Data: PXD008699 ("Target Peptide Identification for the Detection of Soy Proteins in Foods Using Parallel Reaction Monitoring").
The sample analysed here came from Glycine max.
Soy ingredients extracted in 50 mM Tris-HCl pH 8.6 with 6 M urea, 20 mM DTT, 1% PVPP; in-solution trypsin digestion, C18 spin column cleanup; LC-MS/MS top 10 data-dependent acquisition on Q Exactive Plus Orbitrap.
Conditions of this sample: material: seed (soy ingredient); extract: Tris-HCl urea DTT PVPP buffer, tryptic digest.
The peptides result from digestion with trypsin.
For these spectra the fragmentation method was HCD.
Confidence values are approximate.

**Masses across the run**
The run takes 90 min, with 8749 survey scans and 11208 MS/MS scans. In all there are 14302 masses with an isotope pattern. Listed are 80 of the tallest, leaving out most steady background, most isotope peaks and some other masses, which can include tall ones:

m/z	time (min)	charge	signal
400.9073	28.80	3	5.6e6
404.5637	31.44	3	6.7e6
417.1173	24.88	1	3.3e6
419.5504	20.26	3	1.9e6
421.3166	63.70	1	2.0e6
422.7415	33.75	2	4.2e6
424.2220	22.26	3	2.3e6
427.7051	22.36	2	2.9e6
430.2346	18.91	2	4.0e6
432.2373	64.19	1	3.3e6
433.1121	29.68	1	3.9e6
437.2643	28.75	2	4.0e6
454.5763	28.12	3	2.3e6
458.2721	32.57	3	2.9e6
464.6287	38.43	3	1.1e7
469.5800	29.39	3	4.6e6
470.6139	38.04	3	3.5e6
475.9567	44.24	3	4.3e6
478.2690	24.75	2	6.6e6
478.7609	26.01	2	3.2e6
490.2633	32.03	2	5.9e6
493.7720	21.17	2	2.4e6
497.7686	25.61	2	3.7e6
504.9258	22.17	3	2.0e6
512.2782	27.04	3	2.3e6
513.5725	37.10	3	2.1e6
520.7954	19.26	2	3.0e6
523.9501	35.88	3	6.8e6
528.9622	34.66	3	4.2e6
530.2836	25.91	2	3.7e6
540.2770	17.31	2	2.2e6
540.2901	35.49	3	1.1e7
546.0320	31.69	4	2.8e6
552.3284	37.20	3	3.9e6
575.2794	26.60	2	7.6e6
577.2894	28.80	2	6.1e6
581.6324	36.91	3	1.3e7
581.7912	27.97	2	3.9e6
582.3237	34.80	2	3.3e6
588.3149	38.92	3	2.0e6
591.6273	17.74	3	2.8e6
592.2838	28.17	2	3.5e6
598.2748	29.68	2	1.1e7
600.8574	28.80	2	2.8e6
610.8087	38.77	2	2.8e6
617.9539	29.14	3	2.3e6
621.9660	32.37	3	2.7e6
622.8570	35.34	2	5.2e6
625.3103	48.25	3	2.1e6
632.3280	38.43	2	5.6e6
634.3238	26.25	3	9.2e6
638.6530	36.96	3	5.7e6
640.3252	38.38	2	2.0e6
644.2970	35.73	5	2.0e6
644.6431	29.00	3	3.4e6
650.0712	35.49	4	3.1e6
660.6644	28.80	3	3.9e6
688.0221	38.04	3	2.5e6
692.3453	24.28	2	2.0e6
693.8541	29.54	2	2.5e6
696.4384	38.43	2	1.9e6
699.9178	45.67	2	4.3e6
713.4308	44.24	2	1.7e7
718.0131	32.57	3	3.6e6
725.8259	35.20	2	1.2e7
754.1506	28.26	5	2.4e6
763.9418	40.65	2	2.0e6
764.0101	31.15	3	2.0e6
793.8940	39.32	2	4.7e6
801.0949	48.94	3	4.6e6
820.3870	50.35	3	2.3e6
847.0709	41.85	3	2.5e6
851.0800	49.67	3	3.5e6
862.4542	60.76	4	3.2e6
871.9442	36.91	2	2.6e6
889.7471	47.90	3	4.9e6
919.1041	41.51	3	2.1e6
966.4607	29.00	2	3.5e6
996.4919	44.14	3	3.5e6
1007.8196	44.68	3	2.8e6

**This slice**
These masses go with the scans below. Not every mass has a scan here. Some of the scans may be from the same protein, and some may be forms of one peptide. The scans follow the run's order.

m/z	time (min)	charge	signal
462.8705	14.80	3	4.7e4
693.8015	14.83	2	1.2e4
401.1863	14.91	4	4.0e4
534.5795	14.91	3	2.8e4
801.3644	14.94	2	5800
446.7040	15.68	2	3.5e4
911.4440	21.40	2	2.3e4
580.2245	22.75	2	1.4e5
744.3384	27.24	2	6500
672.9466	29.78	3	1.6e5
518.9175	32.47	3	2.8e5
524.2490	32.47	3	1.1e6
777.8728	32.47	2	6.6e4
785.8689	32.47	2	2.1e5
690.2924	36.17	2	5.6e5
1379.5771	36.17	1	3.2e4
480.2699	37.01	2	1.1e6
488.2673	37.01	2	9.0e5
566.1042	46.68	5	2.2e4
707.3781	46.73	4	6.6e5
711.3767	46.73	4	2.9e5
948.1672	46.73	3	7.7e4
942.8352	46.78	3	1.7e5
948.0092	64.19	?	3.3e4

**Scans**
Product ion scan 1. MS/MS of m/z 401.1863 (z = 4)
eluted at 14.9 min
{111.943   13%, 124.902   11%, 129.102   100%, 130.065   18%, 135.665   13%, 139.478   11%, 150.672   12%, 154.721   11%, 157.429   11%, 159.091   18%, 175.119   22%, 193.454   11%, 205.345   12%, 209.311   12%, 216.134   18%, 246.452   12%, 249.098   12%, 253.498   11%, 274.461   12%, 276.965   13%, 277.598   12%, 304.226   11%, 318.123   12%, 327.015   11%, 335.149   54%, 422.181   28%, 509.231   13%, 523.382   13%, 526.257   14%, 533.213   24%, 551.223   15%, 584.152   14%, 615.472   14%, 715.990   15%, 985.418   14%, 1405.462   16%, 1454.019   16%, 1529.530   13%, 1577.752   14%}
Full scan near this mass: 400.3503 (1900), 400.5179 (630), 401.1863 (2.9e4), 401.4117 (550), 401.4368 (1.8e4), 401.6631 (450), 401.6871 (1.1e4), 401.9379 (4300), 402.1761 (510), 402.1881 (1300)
Best match: SKWQQHQQESC[+57.0215]R
P(correct): 0.90
Other candidates: none
Protein: Napin-type 2S albumin 1 (LOC547892, Q9ZNZ4)
Identified fragments:
175.119,y1
335.149,y2
422.181,y3
551.223,y4
216.134,b2
526.257,b8^2+
318.123,y2-NH3
533.213,y4-H2O
159.091,imm. W

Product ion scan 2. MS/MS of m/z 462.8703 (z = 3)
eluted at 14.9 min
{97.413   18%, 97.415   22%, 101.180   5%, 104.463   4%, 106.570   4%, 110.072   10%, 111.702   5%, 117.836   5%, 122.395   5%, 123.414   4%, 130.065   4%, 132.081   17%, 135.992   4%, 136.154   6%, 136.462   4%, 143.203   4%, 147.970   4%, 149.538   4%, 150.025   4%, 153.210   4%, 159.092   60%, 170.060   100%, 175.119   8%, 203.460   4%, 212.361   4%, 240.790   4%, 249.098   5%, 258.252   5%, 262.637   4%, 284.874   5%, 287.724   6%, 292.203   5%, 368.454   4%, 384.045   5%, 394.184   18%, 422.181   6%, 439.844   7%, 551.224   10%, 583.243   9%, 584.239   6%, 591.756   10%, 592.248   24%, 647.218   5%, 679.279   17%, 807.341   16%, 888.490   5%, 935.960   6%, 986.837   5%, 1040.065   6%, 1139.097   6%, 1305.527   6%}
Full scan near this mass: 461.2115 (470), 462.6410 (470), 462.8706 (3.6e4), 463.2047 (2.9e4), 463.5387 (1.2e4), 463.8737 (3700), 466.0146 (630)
Compared with scan 1, the neutral mass is about 215.13 Da lighter. Recurring here: scan 1's y1, y3 and y4.
Best match: WQQHQQESC[+57.0215]R
P(correct): 0.99
Other candidates: none
Protein: Napin-type 2S albumin 1 (LOC547892, Q9ZNZ4)
Identified fragments:
175.119,y1
422.181,y3
551.224,y4
679.279,y5
807.341,y6
591.756,y9-H2O^2+
592.248,y9-NH3^2+
394.184,internal QQH
110.072,imm. H
159.092,imm. W

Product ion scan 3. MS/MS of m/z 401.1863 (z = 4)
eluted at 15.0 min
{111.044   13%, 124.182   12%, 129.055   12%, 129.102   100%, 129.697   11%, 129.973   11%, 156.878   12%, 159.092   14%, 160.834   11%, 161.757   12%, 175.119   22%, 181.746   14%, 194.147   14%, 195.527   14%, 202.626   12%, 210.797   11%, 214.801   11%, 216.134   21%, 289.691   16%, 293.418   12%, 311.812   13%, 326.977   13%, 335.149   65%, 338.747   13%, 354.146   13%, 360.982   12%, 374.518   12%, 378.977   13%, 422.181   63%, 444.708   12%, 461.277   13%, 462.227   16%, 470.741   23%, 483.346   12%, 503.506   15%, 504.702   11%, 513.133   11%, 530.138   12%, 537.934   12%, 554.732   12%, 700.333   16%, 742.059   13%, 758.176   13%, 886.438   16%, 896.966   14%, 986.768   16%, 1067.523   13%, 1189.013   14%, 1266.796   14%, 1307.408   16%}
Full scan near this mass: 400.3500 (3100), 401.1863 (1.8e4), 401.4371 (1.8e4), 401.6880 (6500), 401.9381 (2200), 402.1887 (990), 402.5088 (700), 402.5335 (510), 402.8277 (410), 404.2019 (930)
The same precursor as scan 1 and at about the same time. Shared peaks include that scan's b2, y1, y2 and y3.
Best match: SKWQQHQQESC[+57.0215]R
P(correct): 0.75
Other candidates: none
Protein: Napin-type 2S albumin 1 (LOC547892, Q9ZNZ4), if the peptide is right
Identified fragments:
175.119,y1
335.149,y2
422.181,y3
216.134,b2
462.227,b7^2+
159.092,imm. W

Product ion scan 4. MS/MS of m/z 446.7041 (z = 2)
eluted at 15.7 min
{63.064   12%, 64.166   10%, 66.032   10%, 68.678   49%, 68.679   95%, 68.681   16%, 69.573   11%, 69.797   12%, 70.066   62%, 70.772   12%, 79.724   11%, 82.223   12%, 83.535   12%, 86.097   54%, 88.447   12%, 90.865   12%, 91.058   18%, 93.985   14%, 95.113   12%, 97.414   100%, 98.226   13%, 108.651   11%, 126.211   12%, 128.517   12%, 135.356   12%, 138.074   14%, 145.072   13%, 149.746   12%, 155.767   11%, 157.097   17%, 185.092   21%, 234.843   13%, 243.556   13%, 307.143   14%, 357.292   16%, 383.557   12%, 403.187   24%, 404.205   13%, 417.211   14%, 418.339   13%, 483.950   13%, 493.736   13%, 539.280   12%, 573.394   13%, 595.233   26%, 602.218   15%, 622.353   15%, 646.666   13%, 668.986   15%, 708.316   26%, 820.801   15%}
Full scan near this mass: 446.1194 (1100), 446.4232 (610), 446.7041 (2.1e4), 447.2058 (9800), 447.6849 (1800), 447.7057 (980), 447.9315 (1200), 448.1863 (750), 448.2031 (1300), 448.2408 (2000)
Best match: SPIC[+57.0215]QC[+57.0215]K
P(correct): 0.98
Other candidates: none
Protein: Napin-type 2S albumin 1 (LOC547892, Q9ZNZ4)
Identified fragments:
307.143,y2
595.233,y4
708.316,y5
403.187,y6^2+
185.092,b2
157.097,a2
70.066,imm. P
86.097,imm. L/I

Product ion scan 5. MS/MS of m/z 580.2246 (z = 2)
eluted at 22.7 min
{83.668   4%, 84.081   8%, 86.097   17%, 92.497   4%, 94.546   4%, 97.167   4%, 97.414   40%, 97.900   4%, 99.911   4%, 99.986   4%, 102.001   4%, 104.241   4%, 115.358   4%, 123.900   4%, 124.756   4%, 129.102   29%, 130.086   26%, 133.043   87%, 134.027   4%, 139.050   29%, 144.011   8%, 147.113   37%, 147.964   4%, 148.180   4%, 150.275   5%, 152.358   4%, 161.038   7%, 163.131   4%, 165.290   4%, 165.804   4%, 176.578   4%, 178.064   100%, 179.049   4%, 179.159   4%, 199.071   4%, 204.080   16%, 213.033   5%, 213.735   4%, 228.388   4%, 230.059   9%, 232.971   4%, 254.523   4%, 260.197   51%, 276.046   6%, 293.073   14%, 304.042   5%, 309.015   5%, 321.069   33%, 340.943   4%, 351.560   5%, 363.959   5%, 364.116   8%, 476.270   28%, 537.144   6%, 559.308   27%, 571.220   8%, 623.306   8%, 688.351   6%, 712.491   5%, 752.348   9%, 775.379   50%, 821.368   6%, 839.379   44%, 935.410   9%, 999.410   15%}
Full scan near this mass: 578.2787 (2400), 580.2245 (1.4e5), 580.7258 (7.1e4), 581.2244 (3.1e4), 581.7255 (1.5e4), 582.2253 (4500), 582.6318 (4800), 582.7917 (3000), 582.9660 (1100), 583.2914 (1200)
Best match: C[+57.0215]C[+57.0215]SEM[+15.9949]SELK
P(correct): 0.99
Other candidates: none
Protein: Napin-type 2S albumin 1 (LOC547892, Q9ZNZ4)
Identified fragments:
147.113,y1
260.197,y2
476.270,y4
623.306,y5
752.348,y6
839.379,y7
999.410,y8
321.069,b2
537.144,b4
129.102,y1-H2O
130.086,y1-NH3
559.308,y5-CH4SO
688.351,y6-CH4SO
775.379,y7-CH4SO
821.368,y7-H2O
935.410,y8-CH4SO
133.043,a1
293.073,a2
571.220,precursor-H2O^2+
364.116,internal SEM[+15.9949]
84.081,imm. K-NH3
86.097,imm. L/I

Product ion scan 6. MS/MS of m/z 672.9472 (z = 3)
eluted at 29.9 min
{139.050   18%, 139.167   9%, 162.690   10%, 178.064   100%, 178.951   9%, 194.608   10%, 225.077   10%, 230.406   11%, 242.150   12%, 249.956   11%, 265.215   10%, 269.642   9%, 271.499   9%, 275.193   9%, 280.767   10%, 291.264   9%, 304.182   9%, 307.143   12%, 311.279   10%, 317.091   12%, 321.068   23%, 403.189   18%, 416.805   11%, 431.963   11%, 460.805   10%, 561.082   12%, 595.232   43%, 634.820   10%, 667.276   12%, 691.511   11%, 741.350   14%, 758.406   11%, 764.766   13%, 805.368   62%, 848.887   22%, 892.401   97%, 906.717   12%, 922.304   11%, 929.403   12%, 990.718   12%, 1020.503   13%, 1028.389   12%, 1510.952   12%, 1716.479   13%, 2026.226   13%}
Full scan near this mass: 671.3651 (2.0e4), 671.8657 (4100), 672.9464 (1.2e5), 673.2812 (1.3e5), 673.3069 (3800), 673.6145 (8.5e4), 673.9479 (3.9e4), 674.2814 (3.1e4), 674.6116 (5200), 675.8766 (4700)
Relative to scan 4, the neutral mass is about 1124.43 Da heavier. The peaks in common include scan 4's y2, y4 and y6^2+.
Best match: C[+57.0215]C[+57.0215]SEMSELKSPIC[+57.0215]QC[+57.0215]K
P(correct): 0.90
Other candidates: none
Protein: Napin-type 2S albumin 1 (LOC547892, Q9ZNZ4)
Identified fragments:
307.143,y2
595.232,y4
805.368,y6
403.189,y6^2+
892.401,y7
1020.503,y8
848.887,y14^2+
321.068,b2
667.276,precursor-NH3^3+

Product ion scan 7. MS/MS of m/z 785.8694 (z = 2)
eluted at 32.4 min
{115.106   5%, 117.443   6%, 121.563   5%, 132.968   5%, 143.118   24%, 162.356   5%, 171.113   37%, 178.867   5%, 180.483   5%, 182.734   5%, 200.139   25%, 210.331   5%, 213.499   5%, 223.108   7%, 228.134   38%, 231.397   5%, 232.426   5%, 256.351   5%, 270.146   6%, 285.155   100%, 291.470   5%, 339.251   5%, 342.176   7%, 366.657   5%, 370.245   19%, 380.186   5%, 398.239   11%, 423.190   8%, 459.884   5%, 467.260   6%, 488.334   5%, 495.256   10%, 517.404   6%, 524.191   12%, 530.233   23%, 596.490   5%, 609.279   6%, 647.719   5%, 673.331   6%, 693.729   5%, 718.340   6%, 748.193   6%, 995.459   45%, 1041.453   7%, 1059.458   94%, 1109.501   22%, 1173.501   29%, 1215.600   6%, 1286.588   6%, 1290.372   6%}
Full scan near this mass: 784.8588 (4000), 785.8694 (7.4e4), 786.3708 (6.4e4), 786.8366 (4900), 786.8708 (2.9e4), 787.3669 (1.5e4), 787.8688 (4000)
Best match: GINLNPC[+57.0215]EHIM[+15.9949]EK
P(correct): 0.99
Other candidates: none
Protein: Napin-type 2S albumin 1 (LOC547892, Q9ZNZ4)
Identified fragments:
423.190,y3
673.331,y5
1059.458,y8
530.233,y8^2+
1173.501,y9
1286.588,y10
171.113,b2
285.155,b3
398.239,b4
995.459,y8-CH4SO
1041.453,y8-H2O
1109.501,y9-CH4SO
495.256,b5-NH3
143.118,a2
370.245,a4
200.139,internal IN-CO
228.134,internal IN
342.176,internal NLN
524.191,internal PC[+57.0215]EH

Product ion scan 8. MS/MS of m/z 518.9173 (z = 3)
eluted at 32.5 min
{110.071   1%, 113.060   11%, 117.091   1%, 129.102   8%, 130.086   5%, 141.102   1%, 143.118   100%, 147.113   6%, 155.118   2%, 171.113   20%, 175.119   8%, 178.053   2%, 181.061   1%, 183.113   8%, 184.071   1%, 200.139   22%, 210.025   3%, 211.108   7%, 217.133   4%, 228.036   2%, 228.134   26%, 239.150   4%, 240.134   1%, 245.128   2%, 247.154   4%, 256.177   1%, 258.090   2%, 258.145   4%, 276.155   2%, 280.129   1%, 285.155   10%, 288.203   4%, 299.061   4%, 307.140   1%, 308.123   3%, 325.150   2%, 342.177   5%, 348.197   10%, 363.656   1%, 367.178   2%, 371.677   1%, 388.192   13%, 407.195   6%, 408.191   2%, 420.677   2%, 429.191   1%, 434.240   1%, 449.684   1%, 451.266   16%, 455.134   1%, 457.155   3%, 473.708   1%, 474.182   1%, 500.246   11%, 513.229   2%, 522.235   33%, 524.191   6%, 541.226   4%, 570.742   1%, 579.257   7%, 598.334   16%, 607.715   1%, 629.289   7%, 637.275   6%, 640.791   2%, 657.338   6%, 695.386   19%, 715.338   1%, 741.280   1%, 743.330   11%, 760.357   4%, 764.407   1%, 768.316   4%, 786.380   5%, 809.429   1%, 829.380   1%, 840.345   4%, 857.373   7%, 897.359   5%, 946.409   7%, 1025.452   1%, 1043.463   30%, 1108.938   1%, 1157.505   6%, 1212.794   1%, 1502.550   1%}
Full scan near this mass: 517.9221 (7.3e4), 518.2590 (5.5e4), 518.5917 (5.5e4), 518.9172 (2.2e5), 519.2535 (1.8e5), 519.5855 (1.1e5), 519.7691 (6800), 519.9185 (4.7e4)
Compared with scan 7, this peptide measures about 15.99 Da lighter. Shared peaks include scan 7's b2 and b3. Shifted by that mass, divided by the ion's charge: that scan's y3 to 407.195, y5 to 657.338, y8 to 1043.463, y8^2+ to 522.235, y9 to 1157.505.
Best match: GINLNPC[+57.0215]EHIMEK
P(correct): 0.99
Other candidates: none
Protein: Napin-type 2S albumin 1 (LOC547892, Q9ZNZ4)
Identified fragments:
147.113,y1
276.155,y2
407.195,y3
657.338,y5
786.380,y6
946.409,y7
473.708,y7^2+
1043.463,y8
522.235,y8^2+
1157.505,y9
579.257,y9^2+
171.113,b2
285.155,b3
129.102,y1-H2O
130.086,y1-NH3
258.145,y2-H2O
1025.452,y8-H2O
513.229,y8-H2O^2+
570.742,y9-NH3^2+
143.118,a2
200.139,internal IN-CO
228.134,internal IN
258.090,internal PC[+57.0215]
342.177,internal NLN
524.191,internal PC[+57.0215]EH
637.275,internal PC[+57.0215]EHI
768.316,internal PC[+57.0215]EHIM
110.071,imm. H
Looks chimeric with: VREDENNPFYLR/3 at m/z 517.92, with y1 175.119, b2 256.177, y2 288.203, y3 451.266, b4 500.246, y4 598.334, b5 629.289, y5 695.386, b6 743.330, y6 809.429, b7 857.373

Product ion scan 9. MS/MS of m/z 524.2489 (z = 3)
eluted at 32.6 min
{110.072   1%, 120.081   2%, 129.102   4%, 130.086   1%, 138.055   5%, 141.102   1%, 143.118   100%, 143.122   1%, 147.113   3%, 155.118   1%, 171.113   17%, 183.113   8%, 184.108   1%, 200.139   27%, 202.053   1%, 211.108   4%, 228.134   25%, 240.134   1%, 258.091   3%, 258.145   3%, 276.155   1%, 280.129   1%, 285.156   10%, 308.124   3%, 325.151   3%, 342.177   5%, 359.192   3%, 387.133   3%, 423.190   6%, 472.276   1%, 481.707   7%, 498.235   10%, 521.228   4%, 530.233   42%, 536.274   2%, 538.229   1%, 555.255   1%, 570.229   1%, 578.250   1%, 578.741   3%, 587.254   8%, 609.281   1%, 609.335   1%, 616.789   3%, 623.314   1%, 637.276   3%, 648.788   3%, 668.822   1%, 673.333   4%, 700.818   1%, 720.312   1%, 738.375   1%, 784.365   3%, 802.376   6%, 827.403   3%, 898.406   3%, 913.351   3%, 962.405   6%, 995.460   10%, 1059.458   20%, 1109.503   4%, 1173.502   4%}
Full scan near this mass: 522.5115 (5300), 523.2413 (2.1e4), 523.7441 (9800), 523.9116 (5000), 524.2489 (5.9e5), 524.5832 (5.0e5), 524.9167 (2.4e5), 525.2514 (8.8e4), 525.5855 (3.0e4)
The same neutral mass as scan 7, at another charge and at about the same time. Shared peaks include scan 7's b2, b3, y3, y5, y8, y8^2+ and y9.
Best match: GINLNPC[+57.0215]EHIM[+15.9949]EK
P(correct): 0.99
Other candidates: none
Protein: Napin-type 2S albumin 1 (LOC547892, Q9ZNZ4)
Identified fragments:
147.113,y1
276.155,y2
423.190,y3
536.274,y4
673.333,y5
802.376,y6
962.405,y7
481.707,y7^2+
1059.458,y8
530.233,y8^2+
1173.502,y9
587.254,y9^2+
700.818,y11^2+
171.113,b2
285.156,b3
609.335,b6
898.406,b8
129.102,y1-H2O
130.086,y1-NH3
258.145,y2-H2O
359.192,y3-CH4SO
472.276,y4-CH4SO
738.375,y6-CH4SO
784.365,y6-H2O
995.460,y8-CH4SO
498.235,y8-CH4SO^2+
521.228,y8-H2O^2+
1109.503,y9-CH4SO
555.255,y9-CH4SO^2+
578.250,y9-H2O^2+
578.741,y9-NH3^2+
668.822,y11-CH4SO^2+
143.118,a2
200.139,internal IN-CO
228.134,internal IN
258.091,internal PC[+57.0215]
342.177,internal NLN
387.133,internal PC[+57.0215]E
637.276,internal PC[+57.0215]EHI
110.072,imm. H

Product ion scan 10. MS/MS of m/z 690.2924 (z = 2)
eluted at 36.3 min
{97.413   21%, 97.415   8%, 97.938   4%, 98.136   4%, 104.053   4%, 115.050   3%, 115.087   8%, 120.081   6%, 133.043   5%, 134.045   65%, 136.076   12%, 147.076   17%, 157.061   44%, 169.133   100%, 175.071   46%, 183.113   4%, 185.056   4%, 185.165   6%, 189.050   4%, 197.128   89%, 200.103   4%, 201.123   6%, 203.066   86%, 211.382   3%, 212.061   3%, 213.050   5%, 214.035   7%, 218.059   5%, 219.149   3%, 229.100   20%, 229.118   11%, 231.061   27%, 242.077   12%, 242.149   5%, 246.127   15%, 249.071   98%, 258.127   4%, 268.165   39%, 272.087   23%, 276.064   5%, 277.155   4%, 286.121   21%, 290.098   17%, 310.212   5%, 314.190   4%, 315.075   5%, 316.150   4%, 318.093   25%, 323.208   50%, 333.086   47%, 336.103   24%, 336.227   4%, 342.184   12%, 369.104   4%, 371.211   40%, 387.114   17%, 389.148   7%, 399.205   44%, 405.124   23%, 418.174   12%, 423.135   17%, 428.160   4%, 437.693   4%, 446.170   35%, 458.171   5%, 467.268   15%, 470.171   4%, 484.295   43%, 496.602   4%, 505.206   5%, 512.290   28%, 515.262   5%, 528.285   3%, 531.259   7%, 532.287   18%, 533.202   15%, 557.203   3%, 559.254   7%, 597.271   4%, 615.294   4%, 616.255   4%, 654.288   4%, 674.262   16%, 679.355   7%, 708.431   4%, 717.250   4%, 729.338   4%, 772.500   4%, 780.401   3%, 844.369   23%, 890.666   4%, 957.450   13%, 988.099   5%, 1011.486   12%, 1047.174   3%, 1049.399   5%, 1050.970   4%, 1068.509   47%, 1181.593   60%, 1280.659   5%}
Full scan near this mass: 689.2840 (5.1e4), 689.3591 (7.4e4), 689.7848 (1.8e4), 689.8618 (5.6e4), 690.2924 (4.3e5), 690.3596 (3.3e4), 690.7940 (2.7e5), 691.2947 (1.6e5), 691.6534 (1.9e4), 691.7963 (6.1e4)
Best match: LGPMIGC[+57.0215]DLSSDD
P(correct): 0.99
Other candidates: none
Protein: Napin-type 2S albumin 1 (LOC547892, Q9ZNZ4)
Identified fragments:
134.045,y1
249.071,y2
336.103,y3
423.135,y4
268.165,b3
399.205,b4
512.290,b5
729.338,b7
844.369,b8
957.450,b9
231.061,y2-H2O
318.093,y3-H2O
405.124,y4-H2O
371.211,a4
484.295,a5
272.087,internal SSD-H2O
286.121,internal GPM
290.098,internal SSD
316.150,internal DLS
333.086,internal GC[+57.0215]D
342.184,internal PMI
389.148,internal C[+57.0215]DL
446.170,internal IGC[+57.0215]D
674.262,internal PMIGC[+57.0215]D
104.053,imm. M
133.043,imm. C(cam)

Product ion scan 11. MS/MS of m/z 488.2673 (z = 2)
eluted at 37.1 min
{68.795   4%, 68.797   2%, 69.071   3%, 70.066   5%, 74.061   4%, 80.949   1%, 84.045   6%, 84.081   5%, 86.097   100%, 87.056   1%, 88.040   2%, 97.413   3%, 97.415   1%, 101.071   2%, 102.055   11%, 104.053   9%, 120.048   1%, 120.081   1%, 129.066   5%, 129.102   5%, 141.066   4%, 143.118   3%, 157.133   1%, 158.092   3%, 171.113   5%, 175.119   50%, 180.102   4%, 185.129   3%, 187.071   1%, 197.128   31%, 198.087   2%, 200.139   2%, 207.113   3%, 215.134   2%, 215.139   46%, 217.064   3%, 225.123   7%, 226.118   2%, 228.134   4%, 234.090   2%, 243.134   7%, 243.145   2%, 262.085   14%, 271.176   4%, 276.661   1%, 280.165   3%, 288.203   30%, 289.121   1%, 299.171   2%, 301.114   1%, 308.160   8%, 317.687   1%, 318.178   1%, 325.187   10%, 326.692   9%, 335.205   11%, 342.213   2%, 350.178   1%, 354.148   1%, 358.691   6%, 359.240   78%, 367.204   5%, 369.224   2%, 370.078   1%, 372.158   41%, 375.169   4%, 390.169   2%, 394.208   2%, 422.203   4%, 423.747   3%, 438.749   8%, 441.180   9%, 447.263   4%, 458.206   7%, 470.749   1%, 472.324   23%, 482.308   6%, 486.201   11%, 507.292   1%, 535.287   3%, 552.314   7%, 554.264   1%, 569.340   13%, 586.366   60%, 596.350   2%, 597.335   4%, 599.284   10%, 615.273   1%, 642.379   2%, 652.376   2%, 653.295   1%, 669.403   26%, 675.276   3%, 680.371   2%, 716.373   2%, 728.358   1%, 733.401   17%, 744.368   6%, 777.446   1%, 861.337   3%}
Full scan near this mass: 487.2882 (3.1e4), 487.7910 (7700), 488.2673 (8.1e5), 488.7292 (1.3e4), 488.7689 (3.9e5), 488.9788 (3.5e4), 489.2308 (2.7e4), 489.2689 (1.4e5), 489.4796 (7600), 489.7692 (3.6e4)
Best match: ELM[+15.9949]NLAIR
P(correct): 0.99
Other candidates: none
Protein: Napin-type 2S albumin 1 (LOC547892, Q9ZNZ4)
Identified fragments:
175.119,y1
288.203,y2
359.240,y3
472.324,y4
586.366,y5
733.401,y6
367.204,y6^2+
423.747,y7^2+
243.134,b2
390.169,b3
158.092,y1-NH3
271.176,y2-NH3
342.213,y3-NH3
569.340,y5-NH3
669.403,y6-CH4SO
716.373,y6-NH3
335.205,y6-CH4SO^2+
358.691,y6-NH3^2+
225.123,b2-H2O
372.158,b3-H2O
486.201,b4-H2O
599.284,b5-H2O
102.055,a1
215.139,a2
157.133,internal LA-CO
185.129,internal LA
200.139,internal NL-CO
228.134,internal NL
234.090,internal M[+15.9949]N-CO
262.085,internal M[+15.9949]N
299.171,internal NLA
375.169,internal LM[+15.9949]N
84.045,imm. E-H2O
86.097,imm. L/I
87.056,imm. N
104.053,imm. M

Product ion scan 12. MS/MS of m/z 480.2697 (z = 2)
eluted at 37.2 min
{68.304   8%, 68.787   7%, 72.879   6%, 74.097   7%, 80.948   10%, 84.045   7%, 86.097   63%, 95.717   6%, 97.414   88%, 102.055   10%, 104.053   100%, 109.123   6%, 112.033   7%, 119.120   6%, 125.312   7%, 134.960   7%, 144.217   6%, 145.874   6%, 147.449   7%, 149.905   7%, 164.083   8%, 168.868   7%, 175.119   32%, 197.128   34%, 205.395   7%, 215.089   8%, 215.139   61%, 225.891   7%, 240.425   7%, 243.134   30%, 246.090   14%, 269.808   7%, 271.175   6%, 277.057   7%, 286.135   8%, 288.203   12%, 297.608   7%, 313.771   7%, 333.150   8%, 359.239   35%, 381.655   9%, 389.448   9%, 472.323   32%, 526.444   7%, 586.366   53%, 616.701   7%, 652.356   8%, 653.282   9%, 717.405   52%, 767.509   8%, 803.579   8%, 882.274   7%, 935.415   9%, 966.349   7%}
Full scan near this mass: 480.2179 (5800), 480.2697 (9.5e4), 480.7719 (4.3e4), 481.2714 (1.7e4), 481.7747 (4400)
Against scan 11, the neutral mass is about 16.00 Da lighter. Recurring here: scan 11's b2, y1, y2, y3, y4 and y5. Shifted by that mass: that scan's y6 to 717.405.
Best match: ELMNLAIR
P(correct): 0.99
Other candidates: none
Protein: Napin-type 2S albumin 1 (LOC547892, Q9ZNZ4)
Identified fragments:
175.119,y1
288.203,y2
359.239,y3
472.323,y4
586.366,y5
717.405,y6
243.134,b2
271.175,y2-NH3
102.055,a1
215.139,a2
246.090,internal MN
84.045,imm. E-H2O
86.097,imm. L/I
104.053,imm. M

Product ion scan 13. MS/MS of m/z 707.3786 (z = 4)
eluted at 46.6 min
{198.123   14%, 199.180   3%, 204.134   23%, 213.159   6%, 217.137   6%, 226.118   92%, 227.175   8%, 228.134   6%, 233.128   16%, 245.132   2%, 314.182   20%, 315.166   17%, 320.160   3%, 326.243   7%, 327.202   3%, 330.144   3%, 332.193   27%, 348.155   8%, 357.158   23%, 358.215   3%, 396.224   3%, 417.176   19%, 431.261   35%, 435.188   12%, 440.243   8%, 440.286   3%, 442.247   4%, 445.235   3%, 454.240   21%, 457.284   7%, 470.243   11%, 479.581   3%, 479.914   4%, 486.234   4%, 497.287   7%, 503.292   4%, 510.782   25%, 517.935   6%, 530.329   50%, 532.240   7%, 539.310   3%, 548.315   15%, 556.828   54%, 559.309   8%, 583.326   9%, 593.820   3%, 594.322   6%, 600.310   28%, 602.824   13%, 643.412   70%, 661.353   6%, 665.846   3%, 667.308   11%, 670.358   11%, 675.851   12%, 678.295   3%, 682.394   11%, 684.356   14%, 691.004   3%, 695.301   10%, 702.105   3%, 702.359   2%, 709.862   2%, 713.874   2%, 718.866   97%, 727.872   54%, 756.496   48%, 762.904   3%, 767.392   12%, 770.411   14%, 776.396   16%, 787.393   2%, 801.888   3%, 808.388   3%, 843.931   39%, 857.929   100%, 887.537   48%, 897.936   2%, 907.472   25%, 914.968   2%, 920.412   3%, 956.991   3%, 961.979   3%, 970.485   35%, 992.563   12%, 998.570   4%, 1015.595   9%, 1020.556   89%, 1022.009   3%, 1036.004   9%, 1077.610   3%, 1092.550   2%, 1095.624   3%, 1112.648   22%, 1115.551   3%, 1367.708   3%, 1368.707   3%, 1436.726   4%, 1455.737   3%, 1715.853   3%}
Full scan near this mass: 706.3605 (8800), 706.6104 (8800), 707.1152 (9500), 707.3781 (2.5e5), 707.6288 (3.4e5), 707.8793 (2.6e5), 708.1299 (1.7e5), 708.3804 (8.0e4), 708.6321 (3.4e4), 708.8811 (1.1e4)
Best match: TLNRN[+0.9840]GLHLPSYSPYPQMIIVVQGK
P(correct): 0.85
Other candidates: TLN[+0.9840]RNGLHLPSYSPYPQMIIVVQGK, 0.10
The peaks do not settle the modification site.
Protein: Cupin type-1 domain-containing protein (GLYMA_13G123500, A0A0R0GMV1)
Identified fragments for the leading candidate:
204.134,y2
332.193,y3
431.261,y4
530.329,y5
643.412,y6
756.496,y7
887.537,y8
1015.595,y9
1112.648,y10
556.828,y10^2+
600.310,b5
770.411,b7
907.472,b8
454.240,b8^2+
1020.556,b9
510.782,b9^2+
559.309,b10^2+
602.824,b11^2+
1367.708,b12
684.356,b12^2+
727.872,b13^2+
776.396,b14^2+
517.935,b14^3+
857.929,b15^2+
970.485,b17^2+
1036.004,b18^2+
691.004,b18^3+
1092.550,b19^2+
314.182,y3-H2O
315.166,y3-NH3
998.570,y9-NH3
1095.624,y10-NH3
548.315,y10-NH3^2+
320.160,b6-H2O^2+
445.235,b8-H2O^2+
593.820,b11-H2O^2+
1436.726,b13-H2O
718.866,b13-H2O^2+
767.392,b14-H2O^2+
897.936,b16-NH3^2+
961.979,b17-NH3^2+
992.563,a9
198.123,internal PQ-CO
199.180,internal II-CO
213.159,internal IV
217.137,internal MI-CO
226.118,internal PQ
227.175,internal II
228.134,internal LN
245.132,internal MI
326.243,internal IIV
327.202,internal VVQ
330.144,internal PSY-H2O
348.155,internal PSY
357.158,internal PQM
358.215,internal MII
435.188,internal PSYS
440.286,internal IVVQ
457.284,internal MIIV
470.243,internal PQMI
486.234,internal PYPQ
532.240,internal PSYSP
583.326,internal PQMII
682.394,internal PQMIIV
695.301,internal PSYSPY
1368.707,b12 M+1

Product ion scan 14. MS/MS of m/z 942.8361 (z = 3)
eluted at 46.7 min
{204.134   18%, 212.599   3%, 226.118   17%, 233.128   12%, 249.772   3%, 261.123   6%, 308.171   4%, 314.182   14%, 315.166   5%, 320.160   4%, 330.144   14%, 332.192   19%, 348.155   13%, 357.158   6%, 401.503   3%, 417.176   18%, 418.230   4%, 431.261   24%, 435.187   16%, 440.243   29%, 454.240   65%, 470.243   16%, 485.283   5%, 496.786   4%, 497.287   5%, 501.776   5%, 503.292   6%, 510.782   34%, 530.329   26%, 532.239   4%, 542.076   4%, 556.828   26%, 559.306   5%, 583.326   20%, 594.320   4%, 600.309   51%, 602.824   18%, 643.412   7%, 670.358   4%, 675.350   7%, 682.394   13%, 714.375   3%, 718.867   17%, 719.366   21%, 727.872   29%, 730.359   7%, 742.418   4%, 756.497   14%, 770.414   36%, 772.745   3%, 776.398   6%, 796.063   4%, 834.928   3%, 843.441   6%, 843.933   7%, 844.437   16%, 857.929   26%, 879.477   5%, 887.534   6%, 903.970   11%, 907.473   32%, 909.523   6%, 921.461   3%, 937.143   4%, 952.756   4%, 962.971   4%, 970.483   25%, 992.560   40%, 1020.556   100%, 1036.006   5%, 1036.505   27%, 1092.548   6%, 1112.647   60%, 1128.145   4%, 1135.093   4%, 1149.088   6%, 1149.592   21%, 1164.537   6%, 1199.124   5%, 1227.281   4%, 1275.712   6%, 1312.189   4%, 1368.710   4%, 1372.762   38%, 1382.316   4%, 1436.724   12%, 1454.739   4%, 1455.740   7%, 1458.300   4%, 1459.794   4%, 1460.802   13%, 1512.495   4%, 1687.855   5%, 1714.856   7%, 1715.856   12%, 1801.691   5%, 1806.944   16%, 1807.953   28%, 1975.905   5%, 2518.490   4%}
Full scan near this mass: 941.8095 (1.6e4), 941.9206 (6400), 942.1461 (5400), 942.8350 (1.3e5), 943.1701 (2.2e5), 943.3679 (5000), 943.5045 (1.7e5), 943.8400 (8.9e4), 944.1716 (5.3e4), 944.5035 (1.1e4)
Same neutral mass as scan 13, at another charge and at about the same time. Shared peaks include that scan's y3, y4, y5, y6, y7, y8, y10 and y10^2+.
Best match: TLNRN[+0.9840]GLHLPSYSPYPQMIIVVQGK
P(correct): 0.98
Other candidates: none
Protein: Cupin type-1 domain-containing protein (GLYMA_13G123500, A0A0R0GMV1)
Identified fragments:
204.134,y2
332.192,y3
431.261,y4
530.329,y5
643.412,y6
756.497,y7
887.534,y8
1112.647,y10
556.828,y10^2+
1275.712,y11
1372.762,y12
1459.794,y13
1806.944,y16
903.970,y16^2+
485.283,b4
600.309,b5
770.414,b7
907.473,b8
454.240,b8^2+
1020.556,b9
510.782,b9^2+
559.306,b10^2+
602.824,b11^2+
1454.739,b13
727.872,b13^2+
776.398,b14^2+
1714.856,b15
857.929,b15^2+
970.483,b17^2+
1036.006,b18^2+
1092.548,b19^2+
1149.088,b20^2+
1312.189,b23^2+
314.182,y3-H2O
315.166,y3-NH3
320.160,b6-H2O^2+
501.776,b9-H2O^2+
675.350,b12-H2O^2+
1436.724,b13-H2O
718.867,b13-H2O^2+
719.366,b13-NH3^2+
742.418,a7
879.477,a8
992.560,a9
226.118,internal PQ
233.128,internal PY-CO
261.123,internal PY
308.171,internal GLH
330.144,internal PSY-H2O
348.155,internal PSY
357.158,internal PQM
435.187,internal PSYS
470.243,internal PQMI
532.239,internal PSYSP
583.326,internal PQMII
682.394,internal PQMIIV
730.359,internal PYPQMI
1715.856,b15 M+1
1807.953,y16 M+1

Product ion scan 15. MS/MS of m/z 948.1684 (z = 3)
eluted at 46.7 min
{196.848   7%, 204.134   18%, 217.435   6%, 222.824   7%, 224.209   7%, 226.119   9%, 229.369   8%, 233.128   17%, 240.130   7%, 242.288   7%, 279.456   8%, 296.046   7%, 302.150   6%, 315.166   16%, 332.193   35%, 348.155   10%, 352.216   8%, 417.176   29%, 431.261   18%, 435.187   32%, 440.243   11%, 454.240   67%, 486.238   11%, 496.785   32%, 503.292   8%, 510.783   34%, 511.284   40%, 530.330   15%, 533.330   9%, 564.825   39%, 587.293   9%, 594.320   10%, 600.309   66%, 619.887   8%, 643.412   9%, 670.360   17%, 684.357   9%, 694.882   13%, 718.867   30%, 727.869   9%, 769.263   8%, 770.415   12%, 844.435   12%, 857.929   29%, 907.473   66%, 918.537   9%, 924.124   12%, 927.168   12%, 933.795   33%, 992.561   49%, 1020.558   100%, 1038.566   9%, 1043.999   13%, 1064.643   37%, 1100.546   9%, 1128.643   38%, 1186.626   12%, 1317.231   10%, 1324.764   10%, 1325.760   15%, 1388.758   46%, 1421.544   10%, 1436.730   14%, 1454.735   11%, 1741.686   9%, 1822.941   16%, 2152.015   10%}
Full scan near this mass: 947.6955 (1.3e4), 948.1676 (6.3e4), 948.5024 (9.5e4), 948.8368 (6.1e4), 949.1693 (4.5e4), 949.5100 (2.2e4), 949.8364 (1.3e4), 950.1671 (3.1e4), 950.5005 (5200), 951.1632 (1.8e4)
Against scan 14, this peptide measures about 16.00 Da heavier. The peaks in common include scan 14's b13, b13^2+, b15^2+, y2, y3, y4, y5 and y6. Moved by the same mass, divided by the ion's charge: scan 14's b18^2+ to 1043.999, b19^2+ to 1100.546, y10 to 1128.643, y10^2+ to 564.825, y12 to 1388.758.
Best match: TLNRN[+0.9840]GLHLPSYSPYPQM[+15.9949]IIVVQGK
P(correct): 0.95
Other candidates: none
Protein: Cupin type-1 domain-containing protein (GLYMA_13G123500, A0A0R0GMV1)
Identified fragments:
204.134,y2
332.193,y3
431.261,y4
530.330,y5
643.412,y6
1128.643,y10
564.825,y10^2+
1388.758,y12
694.882,y12^2+
1822.941,y16
600.309,b5
770.415,b7
907.473,b8
454.240,b8^2+
1020.558,b9
510.783,b9^2+
684.357,b12^2+
1454.735,b13
727.869,b13^2+
857.929,b15^2+
1043.999,b18^2+
1100.546,b19^2+
315.166,y3-NH3
1064.643,y10-CH4SO
1324.764,y12-CH4SO
1186.626,b11-H2O
1436.730,b13-H2O
718.867,b13-H2O^2+
992.561,a9
226.119,internal PQ
348.155,internal PSY
435.187,internal PSYS
486.238,internal PYPQ
511.284,b9^2+ M+1
1325.760,y12-CH4SO M+1

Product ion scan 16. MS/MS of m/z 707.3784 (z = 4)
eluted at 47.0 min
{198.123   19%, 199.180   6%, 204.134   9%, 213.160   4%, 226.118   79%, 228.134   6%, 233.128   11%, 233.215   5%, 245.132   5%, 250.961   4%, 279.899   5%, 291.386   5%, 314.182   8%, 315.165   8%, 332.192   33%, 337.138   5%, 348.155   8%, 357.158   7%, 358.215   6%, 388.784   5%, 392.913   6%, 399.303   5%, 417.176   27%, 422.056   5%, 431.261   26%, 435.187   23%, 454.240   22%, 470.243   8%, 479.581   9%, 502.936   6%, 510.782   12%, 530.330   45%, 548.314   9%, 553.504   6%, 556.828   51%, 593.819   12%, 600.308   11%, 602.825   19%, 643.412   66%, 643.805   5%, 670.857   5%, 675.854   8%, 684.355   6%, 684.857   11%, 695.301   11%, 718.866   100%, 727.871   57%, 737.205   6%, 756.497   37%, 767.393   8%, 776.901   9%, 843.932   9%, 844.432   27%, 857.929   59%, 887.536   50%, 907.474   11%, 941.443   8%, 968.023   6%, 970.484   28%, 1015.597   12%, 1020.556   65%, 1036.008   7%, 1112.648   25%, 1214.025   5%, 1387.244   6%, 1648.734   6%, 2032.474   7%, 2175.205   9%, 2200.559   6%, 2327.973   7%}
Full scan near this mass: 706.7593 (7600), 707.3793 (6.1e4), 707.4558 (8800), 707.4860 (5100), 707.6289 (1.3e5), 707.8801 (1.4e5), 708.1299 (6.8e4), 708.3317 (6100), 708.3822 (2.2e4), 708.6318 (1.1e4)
The same precursor as scan 13 and at about the same time. Shared peaks include scan 13's y4, y5, y6, y7, y8, y9, y10 and y10^2+.
Best match: TLNRN[+0.9840]GLHLPSYSPYPQMIIVVQGK
P(correct): 0.85
Other candidates: TLN[+0.9840]RNGLHLPSYSPYPQMIIVVQGK, 0.10
The peaks do not settle the modification site.
Protein: Cupin type-1 domain-containing protein (GLYMA_13G123500, A0A0R0GMV1)
Identified fragments for the leading candidate:
204.134,y2
332.192,y3
431.261,y4
530.330,y5
643.412,y6
756.497,y7
887.536,y8
1015.597,y9
1112.648,y10
556.828,y10^2+
600.308,b5
907.474,b8
454.240,b8^2+
1020.556,b9
510.782,b9^2+
602.825,b11^2+
684.355,b12^2+
727.871,b13^2+
857.929,b15^2+
970.484,b17^2+
1036.008,b18^2+
314.182,y3-H2O
315.165,y3-NH3
548.314,y10-NH3^2+
593.819,b11-H2O^2+
718.866,b13-H2O^2+
767.393,b14-H2O^2+
198.123,internal PQ-CO
213.160,internal IV
226.118,internal PQ
228.134,internal LN
245.132,internal MI
348.155,internal PSY
357.158,internal PQM
358.215,internal MII
435.187,internal PSYS
470.243,internal PQMI
695.301,internal PSYSPY

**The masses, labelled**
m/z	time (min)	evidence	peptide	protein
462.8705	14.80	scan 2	WQQHQQESC[+57.0215]R	Napin-type 2S albumin 1 (Q9ZNZ4)
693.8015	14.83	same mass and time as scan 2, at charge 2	WQQHQQESC[+57.0215]R	Napin-type 2S albumin 1 (Q9ZNZ4)
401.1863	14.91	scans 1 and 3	SKWQQHQQESC[+57.0215]R	Napin-type 2S albumin 1 (Q9ZNZ4)
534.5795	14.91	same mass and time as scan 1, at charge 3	SKWQQHQQESC[+57.0215]R	Napin-type 2S albumin 1 (Q9ZNZ4)
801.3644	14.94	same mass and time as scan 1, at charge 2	SKWQQHQQESC[+57.0215]R	Napin-type 2S albumin 1 (Q9ZNZ4)
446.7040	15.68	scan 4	SPIC[+57.0215]QC[+57.0215]K	Napin-type 2S albumin 1 (Q9ZNZ4)
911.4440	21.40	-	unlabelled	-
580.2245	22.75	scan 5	C[+57.0215]C[+57.0215]SEM[+15.9949]SELK	Napin-type 2S albumin 1 (Q9ZNZ4)
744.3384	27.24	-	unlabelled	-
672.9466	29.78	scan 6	C[+57.0215]C[+57.0215]SEMSELKSPIC[+57.0215]QC[+57.0215]K	Napin-type 2S albumin 1 (Q9ZNZ4)
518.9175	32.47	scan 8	GINLNPC[+57.0215]EHIMEK	Napin-type 2S albumin 1 (Q9ZNZ4)
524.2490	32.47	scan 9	GINLNPC[+57.0215]EHIM[+15.9949]EK	Napin-type 2S albumin 1 (Q9ZNZ4)
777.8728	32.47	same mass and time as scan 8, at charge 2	GINLNPC[+57.0215]EHIMEK	Napin-type 2S albumin 1 (Q9ZNZ4)
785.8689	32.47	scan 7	GINLNPC[+57.0215]EHIM[+15.9949]EK	Napin-type 2S albumin 1 (Q9ZNZ4)
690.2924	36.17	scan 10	LGPMIGC[+57.0215]DLSSDD	Napin-type 2S albumin 1 (Q9ZNZ4)
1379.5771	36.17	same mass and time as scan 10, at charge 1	LGPMIGC[+57.0215]DLSSDD	Napin-type 2S albumin 1 (Q9ZNZ4)
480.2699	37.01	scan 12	ELMNLAIR	Napin-type 2S albumin 1 (Q9ZNZ4)
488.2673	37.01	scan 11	ELM[+15.9949]NLAIR	Napin-type 2S albumin 1 (Q9ZNZ4)
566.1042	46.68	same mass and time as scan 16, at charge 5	TLNRN[+0.9840]GLHLPSYSPYPQMIIVVQGK (site uncertain)	Cupin type-1 domain-containing protein (A0A0R0GMV1)
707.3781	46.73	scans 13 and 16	TLNRN[+0.9840]GLHLPSYSPYPQMIIVVQGK (site uncertain)	Cupin type-1 domain-containing protein (A0A0R0GMV1)
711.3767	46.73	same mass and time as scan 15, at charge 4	TLNRN[+0.9840]GLHLPSYSPYPQM[+15.9949]IIVVQGK	Cupin type-1 domain-containing protein (A0A0R0GMV1)
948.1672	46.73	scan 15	TLNRN[+0.9840]GLHLPSYSPYPQM[+15.9949]IIVVQGK	Cupin type-1 domain-containing protein (A0A0R0GMV1)
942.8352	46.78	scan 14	TLNRN[+0.9840]GLHLPSYSPYPQMIIVVQGK	Cupin type-1 domain-containing protein (A0A0R0GMV1)
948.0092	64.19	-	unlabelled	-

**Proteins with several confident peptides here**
- Scans 1, 2, 4, 5, 6, 7, 8, 9, 10, 11 and 12: 8 peptides of Napin-type 2S albumin 1 (LOC547892, Q9ZNZ4). These scans cover residues 21-32, 37-49, 94-109, 133-140 and 143-155 of its 155 residues. Scan 3 may belong here too.